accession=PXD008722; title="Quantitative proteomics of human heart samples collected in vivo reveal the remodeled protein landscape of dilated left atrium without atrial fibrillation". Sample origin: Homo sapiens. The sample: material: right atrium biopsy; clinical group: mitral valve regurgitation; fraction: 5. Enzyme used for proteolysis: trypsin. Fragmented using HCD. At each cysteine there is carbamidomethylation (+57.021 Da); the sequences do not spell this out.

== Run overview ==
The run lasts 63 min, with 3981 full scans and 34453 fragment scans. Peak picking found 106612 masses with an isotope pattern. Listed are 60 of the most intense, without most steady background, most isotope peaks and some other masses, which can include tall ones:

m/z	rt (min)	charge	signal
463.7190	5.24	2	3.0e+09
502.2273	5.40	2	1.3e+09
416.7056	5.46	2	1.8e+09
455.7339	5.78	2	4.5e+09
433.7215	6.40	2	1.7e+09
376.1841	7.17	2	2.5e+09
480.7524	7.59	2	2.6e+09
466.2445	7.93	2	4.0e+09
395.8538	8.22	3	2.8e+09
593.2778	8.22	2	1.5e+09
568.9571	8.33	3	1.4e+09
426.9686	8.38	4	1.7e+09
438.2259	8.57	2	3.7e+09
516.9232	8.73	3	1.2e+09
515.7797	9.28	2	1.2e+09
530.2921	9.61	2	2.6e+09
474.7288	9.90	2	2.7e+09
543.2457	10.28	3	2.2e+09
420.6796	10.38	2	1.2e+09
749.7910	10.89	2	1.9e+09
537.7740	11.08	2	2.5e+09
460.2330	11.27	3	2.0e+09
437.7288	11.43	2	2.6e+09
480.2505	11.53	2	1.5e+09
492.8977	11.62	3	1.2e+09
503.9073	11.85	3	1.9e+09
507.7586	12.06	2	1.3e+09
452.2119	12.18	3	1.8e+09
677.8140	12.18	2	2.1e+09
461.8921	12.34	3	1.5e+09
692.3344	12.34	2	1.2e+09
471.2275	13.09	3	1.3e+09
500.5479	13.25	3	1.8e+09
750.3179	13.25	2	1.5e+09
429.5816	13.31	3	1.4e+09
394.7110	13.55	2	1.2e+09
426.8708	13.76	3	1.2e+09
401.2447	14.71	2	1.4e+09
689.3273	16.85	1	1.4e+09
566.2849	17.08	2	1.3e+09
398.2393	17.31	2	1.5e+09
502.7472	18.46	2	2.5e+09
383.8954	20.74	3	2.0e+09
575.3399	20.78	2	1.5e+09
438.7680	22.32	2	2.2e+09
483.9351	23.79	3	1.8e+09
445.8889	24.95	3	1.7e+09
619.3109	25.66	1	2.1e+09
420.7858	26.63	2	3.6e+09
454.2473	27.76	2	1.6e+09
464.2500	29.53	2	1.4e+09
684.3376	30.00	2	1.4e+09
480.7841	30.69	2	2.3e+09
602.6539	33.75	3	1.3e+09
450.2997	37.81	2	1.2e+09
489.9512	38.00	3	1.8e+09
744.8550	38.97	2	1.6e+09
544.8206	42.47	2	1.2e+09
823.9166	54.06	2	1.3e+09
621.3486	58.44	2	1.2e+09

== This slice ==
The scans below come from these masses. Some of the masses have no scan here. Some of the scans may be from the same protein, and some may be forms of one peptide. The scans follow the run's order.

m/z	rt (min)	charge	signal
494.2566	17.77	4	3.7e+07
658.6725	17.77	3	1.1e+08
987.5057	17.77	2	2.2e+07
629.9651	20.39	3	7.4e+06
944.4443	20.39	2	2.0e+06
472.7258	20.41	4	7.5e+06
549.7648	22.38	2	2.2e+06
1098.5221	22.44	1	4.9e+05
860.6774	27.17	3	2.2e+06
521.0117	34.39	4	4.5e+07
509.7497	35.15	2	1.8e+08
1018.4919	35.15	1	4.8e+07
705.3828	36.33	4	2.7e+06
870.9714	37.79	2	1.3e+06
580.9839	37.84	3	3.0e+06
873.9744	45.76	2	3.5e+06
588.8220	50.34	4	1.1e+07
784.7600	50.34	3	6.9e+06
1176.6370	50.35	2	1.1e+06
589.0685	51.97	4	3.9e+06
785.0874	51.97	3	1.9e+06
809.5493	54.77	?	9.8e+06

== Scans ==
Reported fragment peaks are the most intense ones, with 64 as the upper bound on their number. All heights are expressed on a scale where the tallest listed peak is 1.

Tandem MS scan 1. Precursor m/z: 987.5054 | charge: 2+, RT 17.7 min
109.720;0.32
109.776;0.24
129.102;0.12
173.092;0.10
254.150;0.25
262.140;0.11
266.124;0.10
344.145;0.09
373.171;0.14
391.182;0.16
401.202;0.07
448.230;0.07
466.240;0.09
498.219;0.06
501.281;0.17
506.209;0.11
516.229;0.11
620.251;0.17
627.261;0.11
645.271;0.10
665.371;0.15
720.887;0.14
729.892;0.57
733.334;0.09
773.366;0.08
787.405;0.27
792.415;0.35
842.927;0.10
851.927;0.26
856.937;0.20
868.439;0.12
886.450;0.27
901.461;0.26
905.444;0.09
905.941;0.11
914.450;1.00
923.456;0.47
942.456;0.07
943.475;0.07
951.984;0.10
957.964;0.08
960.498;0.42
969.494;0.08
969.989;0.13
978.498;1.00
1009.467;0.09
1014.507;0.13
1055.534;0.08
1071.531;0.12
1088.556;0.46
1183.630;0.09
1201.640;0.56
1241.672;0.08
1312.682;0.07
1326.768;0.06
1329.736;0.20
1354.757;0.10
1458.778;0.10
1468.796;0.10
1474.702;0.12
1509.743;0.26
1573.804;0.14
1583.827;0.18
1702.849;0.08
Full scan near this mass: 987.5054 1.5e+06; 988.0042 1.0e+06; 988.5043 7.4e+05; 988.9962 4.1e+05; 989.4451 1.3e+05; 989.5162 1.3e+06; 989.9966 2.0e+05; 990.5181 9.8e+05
Ranking:
1. ATVEDEKLQGK(+42.05)INDEDK | 0.85
Assignments:
109.720;0.32 = unknown
109.776;0.24 = unknown
129.102;0.12 = y1-H2O
173.092;0.10 = b2
254.150;0.25 = b3-H2O
262.140;0.11 = y2
266.124;0.10 = unknown
344.145;0.09 = int VED
373.171;0.14 = y3-H2O
391.182;0.16 = y3
401.202;0.07 = b4
448.230;0.07 = unknown
466.240;0.09 = unknown
498.219;0.06 = b5-H2O
501.281;0.17 = unknown
506.209;0.11 = y4
516.229;0.11 = b5
620.251;0.17 = y5
627.261;0.11 = b6-H2O
645.271;0.10 = b6
665.371;0.15 = y11++
720.887;0.14 = y12-H2O++
729.892;0.57 = y12++
733.334;0.09 = y6
773.366;0.08 = b7
787.405;0.27 = y13++
792.415;0.35 = b14++
842.927;0.10 = y14-H2O++
851.927;0.26 = y14++
856.937;0.20 = b15++
868.439;0.12 = b8-H2O
886.450;0.27 = b8
901.461;0.26 = y15++
905.444;0.09 = b16-H2O++
905.941;0.11 = b16-NH3++
914.450;1.00 = b16++
923.456;0.47 = unknown
942.456;0.07 = unknown
943.475;0.07 = y8-NH3
951.984;0.10 = y16++
957.964;0.08 = unknown
960.498;0.42 = y8
969.494;0.08 = unknown
969.989;0.13 = unknown
978.498;1.00 = precursor-H2O++
1009.467;0.09 = unknown
1014.507;0.13 = b9
1055.534;0.08 = unknown
1071.531;0.12 = b10
1088.556;0.46 = y9
1183.630;0.09 = y10-H2O
1201.640;0.56 = y10
1241.672;0.08 = b11
1312.682;0.07 = unknown
1326.768;0.06 = a12
1329.736;0.20 = y11
1354.757;0.10 = b12
1458.778;0.10 = y12
1468.796;0.10 = b13
1474.702;0.12 = unknown
1509.743;0.26 = unknown
1573.804;0.14 = y13
1583.827;0.18 = b14
1702.849;0.08 = y14

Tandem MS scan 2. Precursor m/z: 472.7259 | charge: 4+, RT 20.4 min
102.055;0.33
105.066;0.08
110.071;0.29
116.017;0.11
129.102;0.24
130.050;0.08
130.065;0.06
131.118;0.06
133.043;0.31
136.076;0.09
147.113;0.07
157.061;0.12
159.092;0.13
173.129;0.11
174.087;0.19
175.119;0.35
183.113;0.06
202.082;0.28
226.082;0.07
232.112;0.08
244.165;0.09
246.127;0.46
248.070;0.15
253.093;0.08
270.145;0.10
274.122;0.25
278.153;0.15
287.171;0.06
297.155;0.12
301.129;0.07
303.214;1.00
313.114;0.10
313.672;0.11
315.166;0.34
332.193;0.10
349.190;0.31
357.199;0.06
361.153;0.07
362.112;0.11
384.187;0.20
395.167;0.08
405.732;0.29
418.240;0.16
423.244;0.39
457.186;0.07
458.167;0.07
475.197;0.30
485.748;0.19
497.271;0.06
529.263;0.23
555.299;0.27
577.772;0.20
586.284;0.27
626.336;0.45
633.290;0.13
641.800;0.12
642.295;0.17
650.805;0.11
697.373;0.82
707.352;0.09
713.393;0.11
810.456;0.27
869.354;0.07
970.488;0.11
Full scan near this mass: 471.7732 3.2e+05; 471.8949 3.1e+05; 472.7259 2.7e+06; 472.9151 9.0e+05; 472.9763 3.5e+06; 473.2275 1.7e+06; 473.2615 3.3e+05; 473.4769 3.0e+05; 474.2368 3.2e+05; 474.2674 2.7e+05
Ranking:
1. NSLCIENSCIAAHDKR | 0.99
Assignments:
102.055;0.33 = imm. E
105.066;0.08 = unknown
110.071;0.29 = imm. H
116.017;0.11 = unknown
129.102;0.24 = unknown
130.050;0.08 = unknown
130.065;0.06 = unknown
131.118;0.06 = unknown
133.043;0.31 = imm. C(cam)
136.076;0.09 = unknown
147.113;0.07 = unknown
157.061;0.12 = unknown
159.092;0.13 = unknown
173.129;0.11 = unknown
174.087;0.19 = a2
175.119;0.35 = y1
183.113;0.06 = unknown
202.082;0.28 = b2
226.082;0.07 = unknown
232.112;0.08 = unknown
244.165;0.09 = unknown
246.127;0.46 = int LC-CO
248.070;0.15 = int SC
253.093;0.08 = int HD
270.145;0.10 = unknown
274.122;0.25 = int LC
278.153;0.15 = y4++
287.171;0.06 = a3
297.155;0.12 = b3-H2O
301.129;0.07 = unknown
303.214;1.00 = y2
313.114;0.10 = unknown
313.672;0.11 = y5++
315.166;0.34 = b3
332.193;0.10 = unknown
349.190;0.31 = y6++
357.199;0.06 = unknown
361.153;0.07 = int SLC
362.112;0.11 = int NSC
384.187;0.20 = unknown
395.167;0.08 = int AAHD
405.732;0.29 = y7++
418.240;0.16 = y3
423.244;0.39 = unknown
457.186;0.07 = b4-H2O
458.167;0.07 = b4-NH3
475.197;0.30 = b4
485.748;0.19 = y8++
497.271;0.06 = unknown
529.263;0.23 = y9++
555.299;0.27 = y4
577.772;0.20 = y10-NH3++
586.284;0.27 = y10++
626.336;0.45 = y5
633.290;0.13 = unknown
641.800;0.12 = y11-H2O++
642.295;0.17 = y11-NH3++
650.805;0.11 = y11++
697.373;0.82 = y6
707.352;0.09 = y12++
713.393;0.11 = unknown
810.456;0.27 = y7
869.354;0.07 = unknown
970.488;0.11 = y8

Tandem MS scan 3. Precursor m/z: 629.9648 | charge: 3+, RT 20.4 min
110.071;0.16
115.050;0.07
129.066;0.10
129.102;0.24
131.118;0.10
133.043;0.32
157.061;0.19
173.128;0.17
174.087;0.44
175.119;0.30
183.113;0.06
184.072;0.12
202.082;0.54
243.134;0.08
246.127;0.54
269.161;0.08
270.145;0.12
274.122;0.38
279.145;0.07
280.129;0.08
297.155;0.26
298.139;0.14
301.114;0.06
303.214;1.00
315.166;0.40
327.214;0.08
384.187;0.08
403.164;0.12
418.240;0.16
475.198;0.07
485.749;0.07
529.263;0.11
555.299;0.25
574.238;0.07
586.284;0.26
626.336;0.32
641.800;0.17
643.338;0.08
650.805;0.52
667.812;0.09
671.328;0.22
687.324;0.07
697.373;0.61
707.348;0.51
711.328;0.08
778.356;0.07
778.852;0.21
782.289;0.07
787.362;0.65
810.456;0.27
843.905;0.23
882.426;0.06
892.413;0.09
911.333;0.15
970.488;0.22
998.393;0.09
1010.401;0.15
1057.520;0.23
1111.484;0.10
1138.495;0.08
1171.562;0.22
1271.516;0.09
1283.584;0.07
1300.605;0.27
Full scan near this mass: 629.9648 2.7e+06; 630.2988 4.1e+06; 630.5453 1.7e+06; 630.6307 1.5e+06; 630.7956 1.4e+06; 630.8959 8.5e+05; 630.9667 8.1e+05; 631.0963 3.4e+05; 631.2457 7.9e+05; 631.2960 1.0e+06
The same neutral mass as scan 2, at another charge and at about the same time. Recurring here: that scan's y6, y7, y8, y8++, y9++, y10++, y11++ and y12++.
Ranking:
1. NSLCIENSCIAAHDKR | 0.99
Assignments:
110.071;0.16 = imm. H
115.050;0.07 = unknown
129.066;0.10 = unknown
129.102;0.24 = unknown
131.118;0.10 = unknown
133.043;0.32 = imm. C(cam)
157.061;0.19 = unknown
173.128;0.17 = unknown
174.087;0.44 = a2
175.119;0.30 = y1
183.113;0.06 = unknown
184.072;0.12 = b2-H2O
202.082;0.54 = b2
243.134;0.08 = int IE
246.127;0.54 = int LC-CO
269.161;0.08 = unknown
270.145;0.12 = unknown
274.122;0.38 = int LC
279.145;0.07 = unknown
280.129;0.08 = unknown
297.155;0.26 = b3-H2O
298.139;0.14 = b3-NH3
301.114;0.06 = unknown
303.214;1.00 = y2
315.166;0.40 = b3
327.214;0.08 = unknown
384.187;0.08 = unknown
403.164;0.12 = int CIE
418.240;0.16 = y3
475.198;0.07 = b4
485.749;0.07 = y8++
529.263;0.11 = y9++
555.299;0.25 = y4
574.238;0.07 = unknown
586.284;0.26 = y10++
626.336;0.32 = y5
641.800;0.17 = y11-H2O++
643.338;0.08 = unknown
650.805;0.52 = y11++
667.812;0.09 = unknown
671.328;0.22 = unknown
687.324;0.07 = unknown
697.373;0.61 = y6
707.348;0.51 = y12++
711.328;0.08 = unknown
778.356;0.07 = y13-H2O++
778.852;0.21 = y13-NH3++
782.289;0.07 = unknown
787.362;0.65 = y13++
810.456;0.27 = y7
843.905;0.23 = y14++
882.426;0.06 = unknown
892.413;0.09 = unknown
911.333;0.15 = unknown
970.488;0.22 = y8
998.393;0.09 = unknown
1010.401;0.15 = unknown
1057.520;0.23 = y9
1111.484;0.10 = unknown
1138.495;0.08 = unknown
1171.562;0.22 = y10
1271.516;0.09 = unknown
1283.584;0.07 = y11-NH3
1300.605;0.27 = y11

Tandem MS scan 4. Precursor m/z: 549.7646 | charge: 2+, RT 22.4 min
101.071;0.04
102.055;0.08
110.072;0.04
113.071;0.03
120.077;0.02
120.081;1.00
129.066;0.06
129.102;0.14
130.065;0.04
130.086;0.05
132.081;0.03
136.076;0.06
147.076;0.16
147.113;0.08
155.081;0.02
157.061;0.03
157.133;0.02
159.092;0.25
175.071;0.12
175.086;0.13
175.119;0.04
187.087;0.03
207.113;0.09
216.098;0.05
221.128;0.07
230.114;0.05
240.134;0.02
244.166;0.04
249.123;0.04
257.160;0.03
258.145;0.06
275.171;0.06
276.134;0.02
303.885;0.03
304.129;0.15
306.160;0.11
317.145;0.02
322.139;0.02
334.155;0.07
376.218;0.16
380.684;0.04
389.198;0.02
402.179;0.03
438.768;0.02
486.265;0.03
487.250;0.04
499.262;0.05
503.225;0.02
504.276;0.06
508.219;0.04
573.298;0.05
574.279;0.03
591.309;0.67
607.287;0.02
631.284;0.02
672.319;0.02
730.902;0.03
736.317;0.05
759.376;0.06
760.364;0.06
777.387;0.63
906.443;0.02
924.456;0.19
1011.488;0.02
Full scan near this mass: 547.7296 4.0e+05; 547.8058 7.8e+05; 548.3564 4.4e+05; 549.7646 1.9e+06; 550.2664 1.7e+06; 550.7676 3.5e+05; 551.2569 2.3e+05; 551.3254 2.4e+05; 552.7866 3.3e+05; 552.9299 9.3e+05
Ranking:
1. SSFWSQTQK | 0.99
Assignments:
101.071;0.04 = imm. Q
102.055;0.08 = unknown
110.072;0.04 = unknown
113.071;0.03 = unknown
120.077;0.02 = unknown
120.081;1.00 = imm. F
129.066;0.06 = unknown
129.102;0.14 = y1-H2O
130.065;0.04 = unknown
130.086;0.05 = y1-NH3
132.081;0.03 = unknown
136.076;0.06 = unknown
147.076;0.16 = a2
147.113;0.08 = y1
155.081;0.02 = unknown
157.061;0.03 = b2-H2O
157.133;0.02 = unknown
159.092;0.25 = imm. W
175.071;0.12 = b2
175.086;0.13 = unknown
175.119;0.04 = unknown
187.087;0.03 = unknown
207.113;0.09 = unknown
216.098;0.05 = int SQ
221.128;0.07 = unknown
230.114;0.05 = int QT
240.134;0.02 = unknown
244.166;0.04 = unknown
249.123;0.04 = unknown
257.160;0.03 = y2-H2O
258.145;0.06 = y2-NH3
275.171;0.06 = y2
276.134;0.02 = unknown
303.885;0.03 = unknown
304.129;0.15 = b3-H2O
306.160;0.11 = int FW-CO
317.145;0.02 = int SQT
322.139;0.02 = b3
334.155;0.07 = int FW
376.218;0.16 = y3
380.684;0.04 = y6-NH3++
389.198;0.02 = y6++
402.179;0.03 = int WSQ
438.768;0.02 = unknown
486.265;0.03 = y4-H2O
487.250;0.04 = y4-NH3
499.262;0.05 = unknown
503.225;0.02 = int WSQT
504.276;0.06 = y4
508.219;0.04 = b4
573.298;0.05 = y5-H2O
574.279;0.03 = y5-NH3
591.309;0.67 = y5
607.287;0.02 = unknown
631.284;0.02 = unknown
672.319;0.02 = unknown
730.902;0.03 = unknown
736.317;0.05 = unknown
759.376;0.06 = y6-H2O
760.364;0.06 = y6-NH3
777.387;0.63 = y6
906.443;0.02 = y7-H2O
924.456;0.19 = y7
1011.488;0.02 = y8

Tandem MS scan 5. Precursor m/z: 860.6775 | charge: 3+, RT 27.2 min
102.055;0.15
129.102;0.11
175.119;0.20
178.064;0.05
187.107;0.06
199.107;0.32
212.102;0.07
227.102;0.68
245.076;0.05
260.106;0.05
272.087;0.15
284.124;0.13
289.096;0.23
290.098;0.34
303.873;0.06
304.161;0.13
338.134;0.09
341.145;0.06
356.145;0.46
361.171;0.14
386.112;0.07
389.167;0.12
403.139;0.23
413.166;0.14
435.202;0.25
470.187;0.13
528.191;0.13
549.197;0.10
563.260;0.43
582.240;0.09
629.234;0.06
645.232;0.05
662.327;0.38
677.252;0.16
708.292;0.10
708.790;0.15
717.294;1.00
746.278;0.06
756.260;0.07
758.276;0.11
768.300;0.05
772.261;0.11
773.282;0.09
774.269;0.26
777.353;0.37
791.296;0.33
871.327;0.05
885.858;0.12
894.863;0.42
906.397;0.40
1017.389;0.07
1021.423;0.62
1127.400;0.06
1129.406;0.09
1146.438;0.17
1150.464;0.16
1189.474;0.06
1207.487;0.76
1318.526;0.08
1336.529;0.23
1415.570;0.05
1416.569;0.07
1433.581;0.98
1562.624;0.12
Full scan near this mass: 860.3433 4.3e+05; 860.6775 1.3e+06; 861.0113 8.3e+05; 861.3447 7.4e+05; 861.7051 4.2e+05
Ranking:
1. SSDVCQNPEEPEGEDEDVQMER with an M+1 precursor | 0.99
Assignments:
102.055;0.15 = imm. E
129.102;0.11 = unknown
175.119;0.20 = y1
178.064;0.05 = unknown
187.107;0.06 = unknown
199.107;0.32 = int PE-CO
212.102;0.07 = int NP
227.102;0.68 = int PE
245.076;0.05 = int ED
260.106;0.05 = int VC
272.087;0.15 = b3-H2O
284.124;0.13 = int PEG
289.096;0.23 = int CQ
290.098;0.34 = b3
303.873;0.06 = unknown
304.161;0.13 = y2
338.134;0.09 = int PEE-H2O
341.145;0.06 = int NPE
356.145;0.46 = int PEE
361.171;0.14 = a4
386.112;0.07 = unknown
389.167;0.12 = b4
403.139;0.23 = int CQN
413.166;0.14 = int EPEG
435.202;0.25 = y3
470.187;0.13 = int NPEE
528.191;0.13 = int PEGED
549.197;0.10 = b5
563.260;0.43 = y4
582.240;0.09 = int PEEPE
629.234;0.06 = unknown
645.232;0.05 = unknown
662.327;0.38 = y5
677.252;0.16 = b6
708.292;0.10 = y12-H2O++
708.790;0.15 = y12-H2O++ 13C
717.294;1.00 = y12++
746.278;0.06 = unknown
756.260;0.07 = unknown
758.276;0.11 = unknown
768.300;0.05 = unknown
772.261;0.11 = unknown
773.282;0.09 = b7-H2O
774.269;0.26 = b7-NH3
777.353;0.37 = y6
791.296;0.33 = b7
871.327;0.05 = b8-NH3
885.858;0.12 = y15-H2O++
894.863;0.42 = y15++
906.397;0.40 = y7
1017.389;0.07 = b9
1021.423;0.62 = y8
1127.400;0.06 = unknown
1129.406;0.09 = b10-NH3
1146.438;0.17 = b10
1150.464;0.16 = y9
1189.474;0.06 = y10-H2O
1207.487;0.76 = y10
1318.526;0.08 = y11-H2O
1336.529;0.23 = y11
1415.570;0.05 = y12-H2O
1416.569;0.07 = y12-H2O 13C
1433.581;0.98 = y12
1562.624;0.12 = y13

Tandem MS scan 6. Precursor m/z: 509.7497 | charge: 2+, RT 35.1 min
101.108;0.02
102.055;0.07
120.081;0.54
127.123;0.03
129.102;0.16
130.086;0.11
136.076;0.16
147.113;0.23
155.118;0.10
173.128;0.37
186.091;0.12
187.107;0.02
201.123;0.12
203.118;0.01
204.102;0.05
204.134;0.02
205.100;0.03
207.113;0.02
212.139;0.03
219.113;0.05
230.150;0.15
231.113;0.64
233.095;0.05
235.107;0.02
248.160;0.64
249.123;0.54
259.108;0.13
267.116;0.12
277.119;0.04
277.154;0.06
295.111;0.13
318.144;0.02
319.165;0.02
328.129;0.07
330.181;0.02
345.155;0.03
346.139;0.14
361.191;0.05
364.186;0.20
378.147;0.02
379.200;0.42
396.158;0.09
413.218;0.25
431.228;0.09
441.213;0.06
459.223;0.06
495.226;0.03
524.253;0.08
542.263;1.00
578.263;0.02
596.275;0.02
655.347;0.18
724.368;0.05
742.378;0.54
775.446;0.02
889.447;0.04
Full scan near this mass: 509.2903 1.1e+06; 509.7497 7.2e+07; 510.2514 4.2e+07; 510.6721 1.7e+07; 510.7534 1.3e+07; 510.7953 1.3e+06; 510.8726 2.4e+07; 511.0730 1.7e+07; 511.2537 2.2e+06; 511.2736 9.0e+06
Ranking:
1. EFSIYMTK | 0.99
Assignments:
101.108;0.02 = imm. K
102.055;0.07 = a1
120.081;0.54 = imm. F
127.123;0.03 = unknown
129.102;0.16 = y1-H2O
130.086;0.11 = y1-NH3
136.076;0.16 = imm. Y
147.113;0.23 = y1
155.118;0.10 = unknown
173.128;0.37 = int SI-CO
186.091;0.12 = unknown
187.107;0.02 = unknown
201.123;0.12 = int SI
203.118;0.01 = unknown
204.102;0.05 = unknown
204.134;0.02 = unknown
205.100;0.03 = int MT-CO
207.113;0.02 = int FS-CO
212.139;0.03 = unknown
219.113;0.05 = unknown
230.150;0.15 = y2-H2O
231.113;0.64 = unknown
233.095;0.05 = int MT
235.107;0.02 = int FS
248.160;0.64 = y2
249.123;0.54 = a2
259.108;0.13 = b2-H2O
267.116;0.12 = int YM-CO
277.119;0.04 = b2
277.154;0.06 = int IY
295.111;0.13 = int YM
318.144;0.02 = unknown
319.165;0.02 = unknown
328.129;0.07 = unknown
330.181;0.02 = unknown
345.155;0.03 = unknown
346.139;0.14 = b3-H2O
361.191;0.05 = y3-H2O
364.186;0.20 = int SIY
378.147;0.02 = int YMT-H2O
379.200;0.42 = y3
396.158;0.09 = int YMT
413.218;0.25 = unknown
431.228;0.09 = unknown
441.213;0.06 = unknown
459.223;0.06 = b4-H2O
495.226;0.03 = int SIYM
524.253;0.08 = y4-H2O
542.263;1.00 = y4
578.263;0.02 = unknown
596.275;0.02 = unknown
655.347;0.18 = y5
724.368;0.05 = y6-H2O
742.378;0.54 = y6
775.446;0.02 = unknown
889.447;0.04 = y7

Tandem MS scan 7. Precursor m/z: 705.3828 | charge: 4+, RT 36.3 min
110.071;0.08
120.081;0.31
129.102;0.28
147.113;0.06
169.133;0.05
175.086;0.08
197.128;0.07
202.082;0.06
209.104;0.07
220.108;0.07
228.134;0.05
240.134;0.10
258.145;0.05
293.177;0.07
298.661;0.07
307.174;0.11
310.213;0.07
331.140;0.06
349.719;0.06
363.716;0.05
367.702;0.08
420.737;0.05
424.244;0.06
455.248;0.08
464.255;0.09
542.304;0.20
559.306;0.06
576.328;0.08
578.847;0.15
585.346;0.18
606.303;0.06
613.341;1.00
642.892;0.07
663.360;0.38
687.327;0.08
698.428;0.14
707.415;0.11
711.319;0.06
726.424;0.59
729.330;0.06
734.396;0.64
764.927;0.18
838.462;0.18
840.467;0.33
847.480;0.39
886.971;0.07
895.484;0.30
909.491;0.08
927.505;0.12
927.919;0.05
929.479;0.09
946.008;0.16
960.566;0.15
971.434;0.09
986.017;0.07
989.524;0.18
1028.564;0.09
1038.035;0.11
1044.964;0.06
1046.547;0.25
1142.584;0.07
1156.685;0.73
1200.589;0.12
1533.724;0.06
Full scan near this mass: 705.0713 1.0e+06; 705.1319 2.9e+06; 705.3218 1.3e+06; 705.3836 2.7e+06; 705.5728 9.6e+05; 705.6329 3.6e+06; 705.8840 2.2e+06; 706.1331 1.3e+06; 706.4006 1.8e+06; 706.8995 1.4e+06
Ranking:
1. VRTANALNSTNFDEKPVIIASCLRK with an M+1 precursor | 0.99
Assignments:
110.071;0.08 = unknown
120.081;0.31 = b2-NH3++
129.102;0.28 = y1-H2O
147.113;0.06 = y1
169.133;0.05 = int PV-CO
175.086;0.08 = unknown
197.128;0.07 = int PV
202.082;0.06 = int NS
209.104;0.07 = unknown
220.108;0.07 = unknown
228.134;0.05 = int LN
240.134;0.10 = int EK-H2O
258.145;0.05 = int EK
293.177;0.07 = unknown
298.661;0.07 = b6-NH3++
307.174;0.11 = b6++
310.213;0.07 = int PVI
331.140;0.06 = unknown
349.719;0.06 = unknown
363.716;0.05 = b7++
367.702;0.08 = y6++
420.737;0.05 = b8++
424.244;0.06 = y7++
455.248;0.08 = b9-H2O++
464.255;0.09 = b9++
542.304;0.20 = b5
559.306;0.06 = y14+++
576.328;0.08 = y4
578.847;0.15 = y10++
585.346;0.18 = a6
606.303;0.06 = unknown
613.341;1.00 = b6
642.892;0.07 = y11++
663.360;0.38 = y5
687.327;0.08 = unknown
698.428;0.14 = a7
707.415;0.11 = y12++
711.319;0.06 = unknown
726.424;0.59 = b7
729.330;0.06 = unknown
734.396;0.64 = y6
764.927;0.18 = y13++
838.462;0.18 = y14++
840.467;0.33 = b8
847.480;0.39 = y7
886.971;0.07 = y15-NH3++
895.484;0.30 = y15++
909.491;0.08 = b9-H2O
927.505;0.12 = b9
927.919;0.05 = unknown
929.479;0.09 = b17++
946.008;0.16 = y16++
960.566;0.15 = y8
971.434;0.09 = unknown
986.017;0.07 = b18++
989.524;0.18 = y17++
1028.564;0.09 = unknown
1038.035;0.11 = y18-NH3++
1044.964;0.06 = unknown
1046.547;0.25 = y18++
1142.584;0.07 = b11
1156.685;0.73 = y10
1200.589;0.12 = unknown
1533.724;0.06 = b14

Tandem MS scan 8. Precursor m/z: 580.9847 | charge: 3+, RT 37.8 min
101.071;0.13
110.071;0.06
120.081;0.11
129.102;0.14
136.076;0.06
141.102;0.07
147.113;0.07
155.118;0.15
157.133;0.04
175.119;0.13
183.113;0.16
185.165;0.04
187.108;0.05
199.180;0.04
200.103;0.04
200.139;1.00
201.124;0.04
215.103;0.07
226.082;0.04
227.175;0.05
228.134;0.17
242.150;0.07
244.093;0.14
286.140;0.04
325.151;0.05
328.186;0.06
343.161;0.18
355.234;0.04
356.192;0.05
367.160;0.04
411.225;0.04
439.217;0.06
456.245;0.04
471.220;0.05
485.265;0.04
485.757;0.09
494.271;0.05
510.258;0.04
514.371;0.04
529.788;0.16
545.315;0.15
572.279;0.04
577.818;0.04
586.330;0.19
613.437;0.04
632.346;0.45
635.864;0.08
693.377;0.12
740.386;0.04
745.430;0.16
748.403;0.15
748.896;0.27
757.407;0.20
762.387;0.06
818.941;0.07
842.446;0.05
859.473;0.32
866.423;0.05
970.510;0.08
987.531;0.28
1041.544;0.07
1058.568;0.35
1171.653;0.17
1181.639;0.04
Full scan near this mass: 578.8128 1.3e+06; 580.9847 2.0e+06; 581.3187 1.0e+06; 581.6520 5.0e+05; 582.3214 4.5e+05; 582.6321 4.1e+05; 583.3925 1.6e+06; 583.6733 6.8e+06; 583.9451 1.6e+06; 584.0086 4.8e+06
Ranking:
1. NIQDVLAQNLSGGQKR | 0.99
Assignments:
101.071;0.13 = imm. Q
110.071;0.06 = unknown
120.081;0.11 = unknown
129.102;0.14 = unknown
136.076;0.06 = unknown
141.102;0.07 = unknown
147.113;0.07 = unknown
155.118;0.15 = unknown
157.133;0.04 = unknown
175.119;0.13 = y1
183.113;0.16 = int LS-H2O
185.165;0.04 = unknown
187.108;0.05 = int DV-CO
199.180;0.04 = unknown
200.103;0.04 = int AQ
200.139;1.00 = a2
201.124;0.04 = int LS
215.103;0.07 = int DV
226.082;0.04 = unknown
227.175;0.05 = unknown
228.134;0.17 = b2
242.150;0.07 = int IQ
244.093;0.14 = int QD
286.140;0.04 = unknown
325.151;0.05 = unknown
328.186;0.06 = int DVL
343.161;0.18 = int QDV
355.234;0.04 = unknown
356.192;0.05 = b3
367.160;0.04 = unknown
411.225;0.04 = unknown
439.217;0.06 = unknown
456.245;0.04 = int IQDV
471.220;0.05 = b4
485.265;0.04 = y9-H2O++
485.757;0.09 = y9-NH3++
494.271;0.05 = y9++
510.258;0.04 = unknown
514.371;0.04 = unknown
529.788;0.16 = y10++
545.315;0.15 = y5
572.279;0.04 = unknown
577.818;0.04 = y11-NH3++
586.330;0.19 = y11++
613.437;0.04 = unknown
632.346;0.45 = y6
635.864;0.08 = y12++
693.377;0.12 = y13++
740.386;0.04 = unknown
745.430;0.16 = y7
748.403;0.15 = y14-H2O++
748.896;0.27 = y14-NH3++
757.407;0.20 = y14++
762.387;0.06 = unknown
818.941;0.07 = unknown
842.446;0.05 = y8-NH3
859.473;0.32 = y8
866.423;0.05 = unknown
970.510;0.08 = y9-NH3
987.531;0.28 = y9
1041.544;0.07 = y10-NH3
1058.568;0.35 = y10
1171.653;0.17 = y11
1181.639;0.04 = unknown

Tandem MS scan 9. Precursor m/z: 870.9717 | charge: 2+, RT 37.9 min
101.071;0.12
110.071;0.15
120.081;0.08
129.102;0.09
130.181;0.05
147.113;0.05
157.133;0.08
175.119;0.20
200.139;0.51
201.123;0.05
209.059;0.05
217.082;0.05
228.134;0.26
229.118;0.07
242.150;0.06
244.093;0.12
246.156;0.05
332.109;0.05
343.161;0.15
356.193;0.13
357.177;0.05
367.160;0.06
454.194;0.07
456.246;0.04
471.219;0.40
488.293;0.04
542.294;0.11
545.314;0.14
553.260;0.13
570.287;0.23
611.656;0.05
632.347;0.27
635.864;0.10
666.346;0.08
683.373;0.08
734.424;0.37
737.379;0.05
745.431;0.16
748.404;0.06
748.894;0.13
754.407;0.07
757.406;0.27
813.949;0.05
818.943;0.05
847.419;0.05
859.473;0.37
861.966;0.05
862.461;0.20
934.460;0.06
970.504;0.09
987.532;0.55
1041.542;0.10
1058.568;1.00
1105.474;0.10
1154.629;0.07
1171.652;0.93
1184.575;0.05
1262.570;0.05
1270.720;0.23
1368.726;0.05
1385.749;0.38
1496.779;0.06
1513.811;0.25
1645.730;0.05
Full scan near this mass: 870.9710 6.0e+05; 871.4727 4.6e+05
Same neutral mass as scan 8, at another charge and at about the same time. Shared peaks include that scan's y6, y7, y8, y9, y10, y11, y12++ and y14++.
Ranking:
1. NIQDVLAQNLSGGQKR | 0.99
Assignments:
101.071;0.12 = imm. Q
110.071;0.15 = unknown
120.081;0.08 = unknown
129.102;0.09 = unknown
130.181;0.05 = unknown
147.113;0.05 = unknown
157.133;0.08 = unknown
175.119;0.20 = y1
200.139;0.51 = a2
201.123;0.05 = int LS
209.059;0.05 = unknown
217.082;0.05 = unknown
228.134;0.26 = b2
229.118;0.07 = unknown
242.150;0.06 = int IQ
244.093;0.12 = int QD
246.156;0.05 = unknown
332.109;0.05 = unknown
343.161;0.15 = int QDV
356.193;0.13 = b3
357.177;0.05 = int IQD
367.160;0.06 = unknown
454.194;0.07 = b4-NH3
456.246;0.04 = int IQDV
471.219;0.40 = b4
488.293;0.04 = y4
542.294;0.11 = a5
545.314;0.14 = y5
553.260;0.13 = b5-NH3
570.287;0.23 = b5
611.656;0.05 = unknown
632.347;0.27 = y6
635.864;0.10 = y12++
666.346;0.08 = b6-NH3
683.373;0.08 = b6
734.424;0.37 = unknown
737.379;0.05 = b7-NH3
745.431;0.16 = y7
748.404;0.06 = y14-H2O++
748.894;0.13 = y14-NH3++
754.407;0.07 = b7
757.406;0.27 = y14++
813.949;0.05 = y15++
818.943;0.05 = unknown
847.419;0.05 = unknown
859.473;0.37 = y8
861.966;0.05 = precursor-H2O++
862.461;0.20 = precursor-NH3++
934.460;0.06 = unknown
970.504;0.09 = y9-NH3
987.532;0.55 = y9
1041.542;0.10 = y10-NH3
1058.568;1.00 = y10
1105.474;0.10 = unknown
1154.629;0.07 = y11-NH3
1171.652;0.93 = y11
1184.575;0.05 = unknown
1262.570;0.05 = unknown
1270.720;0.23 = y12
1368.726;0.05 = y13-NH3
1385.749;0.38 = y13
1496.779;0.06 = y14-NH3
1513.811;0.25 = y14
1645.730;0.05 = unknown

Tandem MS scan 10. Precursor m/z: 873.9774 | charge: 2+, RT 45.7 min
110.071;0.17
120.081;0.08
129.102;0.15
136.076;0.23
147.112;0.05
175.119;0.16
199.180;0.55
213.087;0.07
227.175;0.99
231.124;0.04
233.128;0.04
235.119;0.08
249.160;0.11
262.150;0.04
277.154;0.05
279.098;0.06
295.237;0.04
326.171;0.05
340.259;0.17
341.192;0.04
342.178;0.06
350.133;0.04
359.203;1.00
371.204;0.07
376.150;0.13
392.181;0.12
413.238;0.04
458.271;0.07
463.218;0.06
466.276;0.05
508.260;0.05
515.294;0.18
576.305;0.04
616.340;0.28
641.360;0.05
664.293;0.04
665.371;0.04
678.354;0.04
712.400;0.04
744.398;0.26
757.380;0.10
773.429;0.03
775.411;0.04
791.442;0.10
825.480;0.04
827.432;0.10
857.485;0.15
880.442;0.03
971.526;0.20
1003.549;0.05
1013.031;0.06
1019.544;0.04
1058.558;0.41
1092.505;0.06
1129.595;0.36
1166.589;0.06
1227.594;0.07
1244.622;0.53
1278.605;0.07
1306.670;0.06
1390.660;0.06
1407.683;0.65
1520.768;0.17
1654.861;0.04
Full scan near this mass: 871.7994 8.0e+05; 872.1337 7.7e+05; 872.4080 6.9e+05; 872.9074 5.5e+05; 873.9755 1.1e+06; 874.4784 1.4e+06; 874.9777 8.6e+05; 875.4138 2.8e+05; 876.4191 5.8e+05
Ranking:
1. LLIYDASNRATGIP(+15.99)AR | 0.70
Assignments:
110.071;0.17 = unknown
120.081;0.08 = unknown
129.102;0.15 = unknown
136.076;0.23 = imm. Y
147.112;0.05 = unknown
175.119;0.16 = y1
199.180;0.55 = a2
213.087;0.07 = unknown
227.175;0.99 = b2
231.124;0.04 = unknown
233.128;0.04 = unknown
235.119;0.08 = unknown
249.160;0.11 = int IY-CO
262.150;0.04 = unknown
277.154;0.05 = int IY
279.098;0.06 = unknown
295.237;0.04 = unknown
326.171;0.05 = unknown
340.259;0.17 = b3
341.192;0.04 = y3-H2O
342.178;0.06 = y3-NH3
350.133;0.04 = int YDA
359.203;1.00 = y3
371.204;0.07 = unknown
376.150;0.13 = unknown
392.181;0.12 = unknown
413.238;0.04 = unknown
458.271;0.07 = unknown
463.218;0.06 = unknown
466.276;0.05 = unknown
508.260;0.05 = unknown
515.294;0.18 = unknown
576.305;0.04 = unknown
616.340;0.28 = unknown
641.360;0.05 = unknown
664.293;0.04 = unknown
665.371;0.04 = unknown
678.354;0.04 = unknown
712.400;0.04 = unknown
744.398;0.26 = unknown
757.380;0.10 = unknown
773.429;0.03 = unknown
775.411;0.04 = unknown
791.442;0.10 = unknown
825.480;0.04 = unknown
827.432;0.10 = unknown
857.485;0.15 = y8
880.442;0.03 = unknown
971.526;0.20 = y9
1003.549;0.05 = unknown
1013.031;0.06 = unknown
1019.544;0.04 = unknown
1058.558;0.41 = y10
1092.505;0.06 = unknown
1129.595;0.36 = y11
1166.589;0.06 = unknown
1227.594;0.07 = y12-NH3
1244.622;0.53 = y12
1278.605;0.07 = unknown
1306.670;0.06 = unknown
1390.660;0.06 = y13-NH3
1407.683;0.65 = y13
1520.768;0.17 = y14
1654.861;0.04 = unknown

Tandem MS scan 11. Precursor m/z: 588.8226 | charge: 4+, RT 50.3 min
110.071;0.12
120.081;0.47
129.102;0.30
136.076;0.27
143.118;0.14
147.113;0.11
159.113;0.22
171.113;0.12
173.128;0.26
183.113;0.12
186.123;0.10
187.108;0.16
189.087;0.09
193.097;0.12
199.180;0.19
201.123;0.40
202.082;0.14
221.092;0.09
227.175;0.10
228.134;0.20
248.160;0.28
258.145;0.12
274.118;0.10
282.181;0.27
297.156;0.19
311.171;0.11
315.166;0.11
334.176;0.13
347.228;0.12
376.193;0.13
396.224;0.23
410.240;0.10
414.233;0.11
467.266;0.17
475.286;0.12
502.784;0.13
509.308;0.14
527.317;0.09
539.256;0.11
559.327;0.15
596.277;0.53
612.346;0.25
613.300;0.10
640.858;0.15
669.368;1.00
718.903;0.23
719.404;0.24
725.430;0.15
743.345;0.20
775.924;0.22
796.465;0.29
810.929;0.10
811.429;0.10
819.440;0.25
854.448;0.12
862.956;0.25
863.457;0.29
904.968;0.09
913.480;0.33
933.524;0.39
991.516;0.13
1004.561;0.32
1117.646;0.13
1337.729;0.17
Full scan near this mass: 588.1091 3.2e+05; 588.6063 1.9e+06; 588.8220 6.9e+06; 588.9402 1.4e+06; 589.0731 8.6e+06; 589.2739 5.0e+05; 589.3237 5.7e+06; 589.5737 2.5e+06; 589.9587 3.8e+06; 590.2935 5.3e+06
Ranking:
1. ISVAGVTSSNVGYLAHAIHQVTK | 0.99
Assignments:
110.071;0.12 = imm. H
120.081;0.47 = unknown
129.102;0.30 = y1-H2O
136.076;0.27 = imm. Y
143.118;0.14 = int VA-CO
147.113;0.11 = y1
159.113;0.22 = int SV-CO
171.113;0.12 = int VA
173.128;0.26 = a2
183.113;0.12 = b2-H2O
186.123;0.10 = unknown
187.108;0.16 = int SV
189.087;0.09 = int TS
193.097;0.12 = int GY-CO
199.180;0.19 = unknown
201.123;0.40 = b2
202.082;0.14 = int SN
221.092;0.09 = int GY
227.175;0.10 = unknown
228.134;0.20 = int QV
248.160;0.28 = y2
258.145;0.12 = int SVA
274.118;0.10 = unknown
282.181;0.27 = b3-H2O
297.156;0.19 = unknown
311.171;0.11 = unknown
315.166;0.11 = int SVAG
334.176;0.13 = int GYL
347.228;0.12 = y3
376.193;0.13 = unknown
396.224;0.23 = unknown
410.240;0.10 = b5-H2O
414.233;0.11 = unknown
467.266;0.17 = y8++
475.286;0.12 = y4
502.784;0.13 = y9++
509.308;0.14 = b6-H2O
527.317;0.09 = b6
539.256;0.11 = unknown
559.327;0.15 = y10++
596.277;0.53 = unknown
612.346;0.25 = y5
613.300;0.10 = unknown
640.858;0.15 = y11++
669.368;1.00 = y12++
718.903;0.23 = y13++
719.404;0.24 = y13++ 13C
725.430;0.15 = y6
743.345;0.20 = unknown
775.924;0.22 = y14++
796.465;0.29 = y7
810.929;0.10 = y15-NH3++
811.429;0.10 = y15-NH3++ 13C
819.440;0.25 = y15++
854.448;0.12 = y16-NH3++
862.956;0.25 = y16++
863.457;0.29 = y16++ 13C
904.968;0.09 = y17-NH3++
913.480;0.33 = y17++
933.524;0.39 = y8
991.516;0.13 = y19++
1004.561;0.32 = y9
1117.646;0.13 = y10
1337.729;0.17 = y12
Probably mixed in: LISWYDNEFGYSNR/3 at m/z 588.61, with b2 (227.175), y3 (376.193), y4 (539.256), y5 (596.277), y6 (743.345)

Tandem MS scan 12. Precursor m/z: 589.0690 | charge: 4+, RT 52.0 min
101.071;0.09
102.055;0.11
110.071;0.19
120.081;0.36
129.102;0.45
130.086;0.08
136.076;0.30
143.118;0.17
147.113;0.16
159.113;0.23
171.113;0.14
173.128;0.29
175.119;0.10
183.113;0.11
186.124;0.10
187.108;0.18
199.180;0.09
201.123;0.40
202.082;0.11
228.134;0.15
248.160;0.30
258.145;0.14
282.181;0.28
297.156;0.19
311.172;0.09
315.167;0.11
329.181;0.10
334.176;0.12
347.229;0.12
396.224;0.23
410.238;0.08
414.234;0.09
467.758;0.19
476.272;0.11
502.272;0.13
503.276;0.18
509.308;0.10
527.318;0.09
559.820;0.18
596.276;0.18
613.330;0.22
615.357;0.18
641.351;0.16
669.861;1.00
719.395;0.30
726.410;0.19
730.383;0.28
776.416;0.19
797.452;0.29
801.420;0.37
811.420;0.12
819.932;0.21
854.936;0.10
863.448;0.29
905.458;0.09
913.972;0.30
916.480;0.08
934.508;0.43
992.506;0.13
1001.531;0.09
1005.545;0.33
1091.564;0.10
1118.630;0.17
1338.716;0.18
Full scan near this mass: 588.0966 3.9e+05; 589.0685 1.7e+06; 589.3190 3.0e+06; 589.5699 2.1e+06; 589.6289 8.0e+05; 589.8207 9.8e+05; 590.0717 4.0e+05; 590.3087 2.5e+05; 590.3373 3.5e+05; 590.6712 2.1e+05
Compared with scan 11, this peptide measures about 0.99 Da heavier. Shared peaks include scan 11's b2, b6, y1, y2 and y3. Shifted by that mass: that scan's y4 to 476.272, y5 to 613.330, y6 to 726.410, y7 to 797.452, y8 to 934.508.
Ranking:
1. ISVAGVTSSNVGYLAHAIHQ(+0.98)VTK | 0.99
Assignments:
101.071;0.09 = unknown
102.055;0.11 = unknown
110.071;0.19 = imm. H
120.081;0.36 = unknown
129.102;0.45 = y1-H2O
130.086;0.08 = y1-NH3
136.076;0.30 = imm. Y
143.118;0.17 = int VA-CO
147.113;0.16 = y1
159.113;0.23 = int SV-CO
171.113;0.14 = int VA
173.128;0.29 = a2
175.119;0.10 = unknown
183.113;0.11 = b2-H2O
186.124;0.10 = unknown
187.108;0.18 = int SV
199.180;0.09 = unknown
201.123;0.40 = b2
202.082;0.11 = int SN
228.134;0.15 = int VAG
248.160;0.30 = y2
258.145;0.14 = int SVA
282.181;0.28 = b3-H2O
297.156;0.19 = unknown
311.172;0.09 = unknown
315.167;0.11 = int SVAG
329.181;0.10 = int AGVT
334.176;0.12 = int GYL
347.229;0.12 = y3
396.224;0.23 = unknown
410.238;0.08 = b5-H2O
414.234;0.09 = unknown
467.758;0.19 = y8++
476.272;0.11 = y4
502.272;0.13 = unknown
503.276;0.18 = y9++
509.308;0.10 = b6-H2O
527.318;0.09 = b6
559.820;0.18 = y10++
596.276;0.18 = unknown
613.330;0.22 = y5
615.357;0.18 = unknown
641.351;0.16 = y11++
669.861;1.00 = y12++
719.395;0.30 = y13++
726.410;0.19 = y6
730.383;0.28 = unknown
776.416;0.19 = y14++
797.452;0.29 = y7
801.420;0.37 = unknown
811.420;0.12 = y15-NH3++
819.932;0.21 = y15++
854.936;0.10 = y16-NH3++
863.448;0.29 = y16++
905.458;0.09 = y17-NH3++
913.972;0.30 = y17++
916.480;0.08 = b10
934.508;0.43 = y8
992.506;0.13 = unknown
1001.531;0.09 = unknown
1005.545;0.33 = y9
1091.564;0.10 = unknown
1118.630;0.17 = y10
1338.716;0.18 = y12

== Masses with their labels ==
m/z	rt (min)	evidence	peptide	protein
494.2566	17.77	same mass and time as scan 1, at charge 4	ATVEDEKLQGK(+42.05)INDEDK	HSPA8
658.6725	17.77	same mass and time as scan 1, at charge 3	ATVEDEKLQGK(+42.05)INDEDK	HSPA8
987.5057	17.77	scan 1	ATVEDEKLQGK(+42.05)INDEDK	HSPA8
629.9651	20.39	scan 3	NSLCIENSCIAAHDKR	TGFBI
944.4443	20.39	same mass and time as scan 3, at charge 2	NSLCIENSCIAAHDKR	TGFBI
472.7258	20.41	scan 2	NSLCIENSCIAAHDKR	TGFBI
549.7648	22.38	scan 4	SSFWSQTQK	ABCA8
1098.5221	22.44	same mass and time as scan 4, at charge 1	SSFWSQTQK	ABCA8
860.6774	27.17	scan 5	SSDVCQNPEEPEGEDEDVQMER with an M+1 precursor	ABCA8
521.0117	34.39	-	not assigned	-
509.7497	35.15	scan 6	EFSIYMTK	GOT2
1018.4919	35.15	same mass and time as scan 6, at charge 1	EFSIYMTK	GOT2
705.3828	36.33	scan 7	VRTANALNSTNFDEKPVIIASCLRK with an M+1 precursor	ABCA8
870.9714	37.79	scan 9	NIQDVLAQNLSGGQKR	ABCA8
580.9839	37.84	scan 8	NIQDVLAQNLSGGQKR	ABCA8
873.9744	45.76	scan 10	LLIYDASNRATGIP(+15.99)AR (uncertain)	IGKV3D-11 (or a close relative), if the peptide is right
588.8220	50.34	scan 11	ISVAGVTSSNVGYLAHAIHQVTK	GOT2
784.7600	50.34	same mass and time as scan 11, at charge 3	ISVAGVTSSNVGYLAHAIHQVTK	GOT2
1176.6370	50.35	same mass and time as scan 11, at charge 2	ISVAGVTSSNVGYLAHAIHQVTK	GOT2
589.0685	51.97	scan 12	ISVAGVTSSNVGYLAHAIHQ(+0.98)VTK	GOT2
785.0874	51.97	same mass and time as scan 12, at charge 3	ISVAGVTSSNVGYLAHAIHQ(+0.98)VTK	GOT2
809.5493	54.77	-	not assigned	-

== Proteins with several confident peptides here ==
- Scans 4, 5, 7, 8 and 9: 4 peptides of ABC-type organic anion transporter ABCA8 (ABCA8, O94911). These scans cover residues 439-447, 608-623 and 1241-1287 of its 1621 residues.
- Scans 6, 11 and 12: 2 peptides of Aspartate aminotransferase, mitochondrial (GOT2, P00505). These scans cover residues 397-404 and 408-430 of its 430 residues.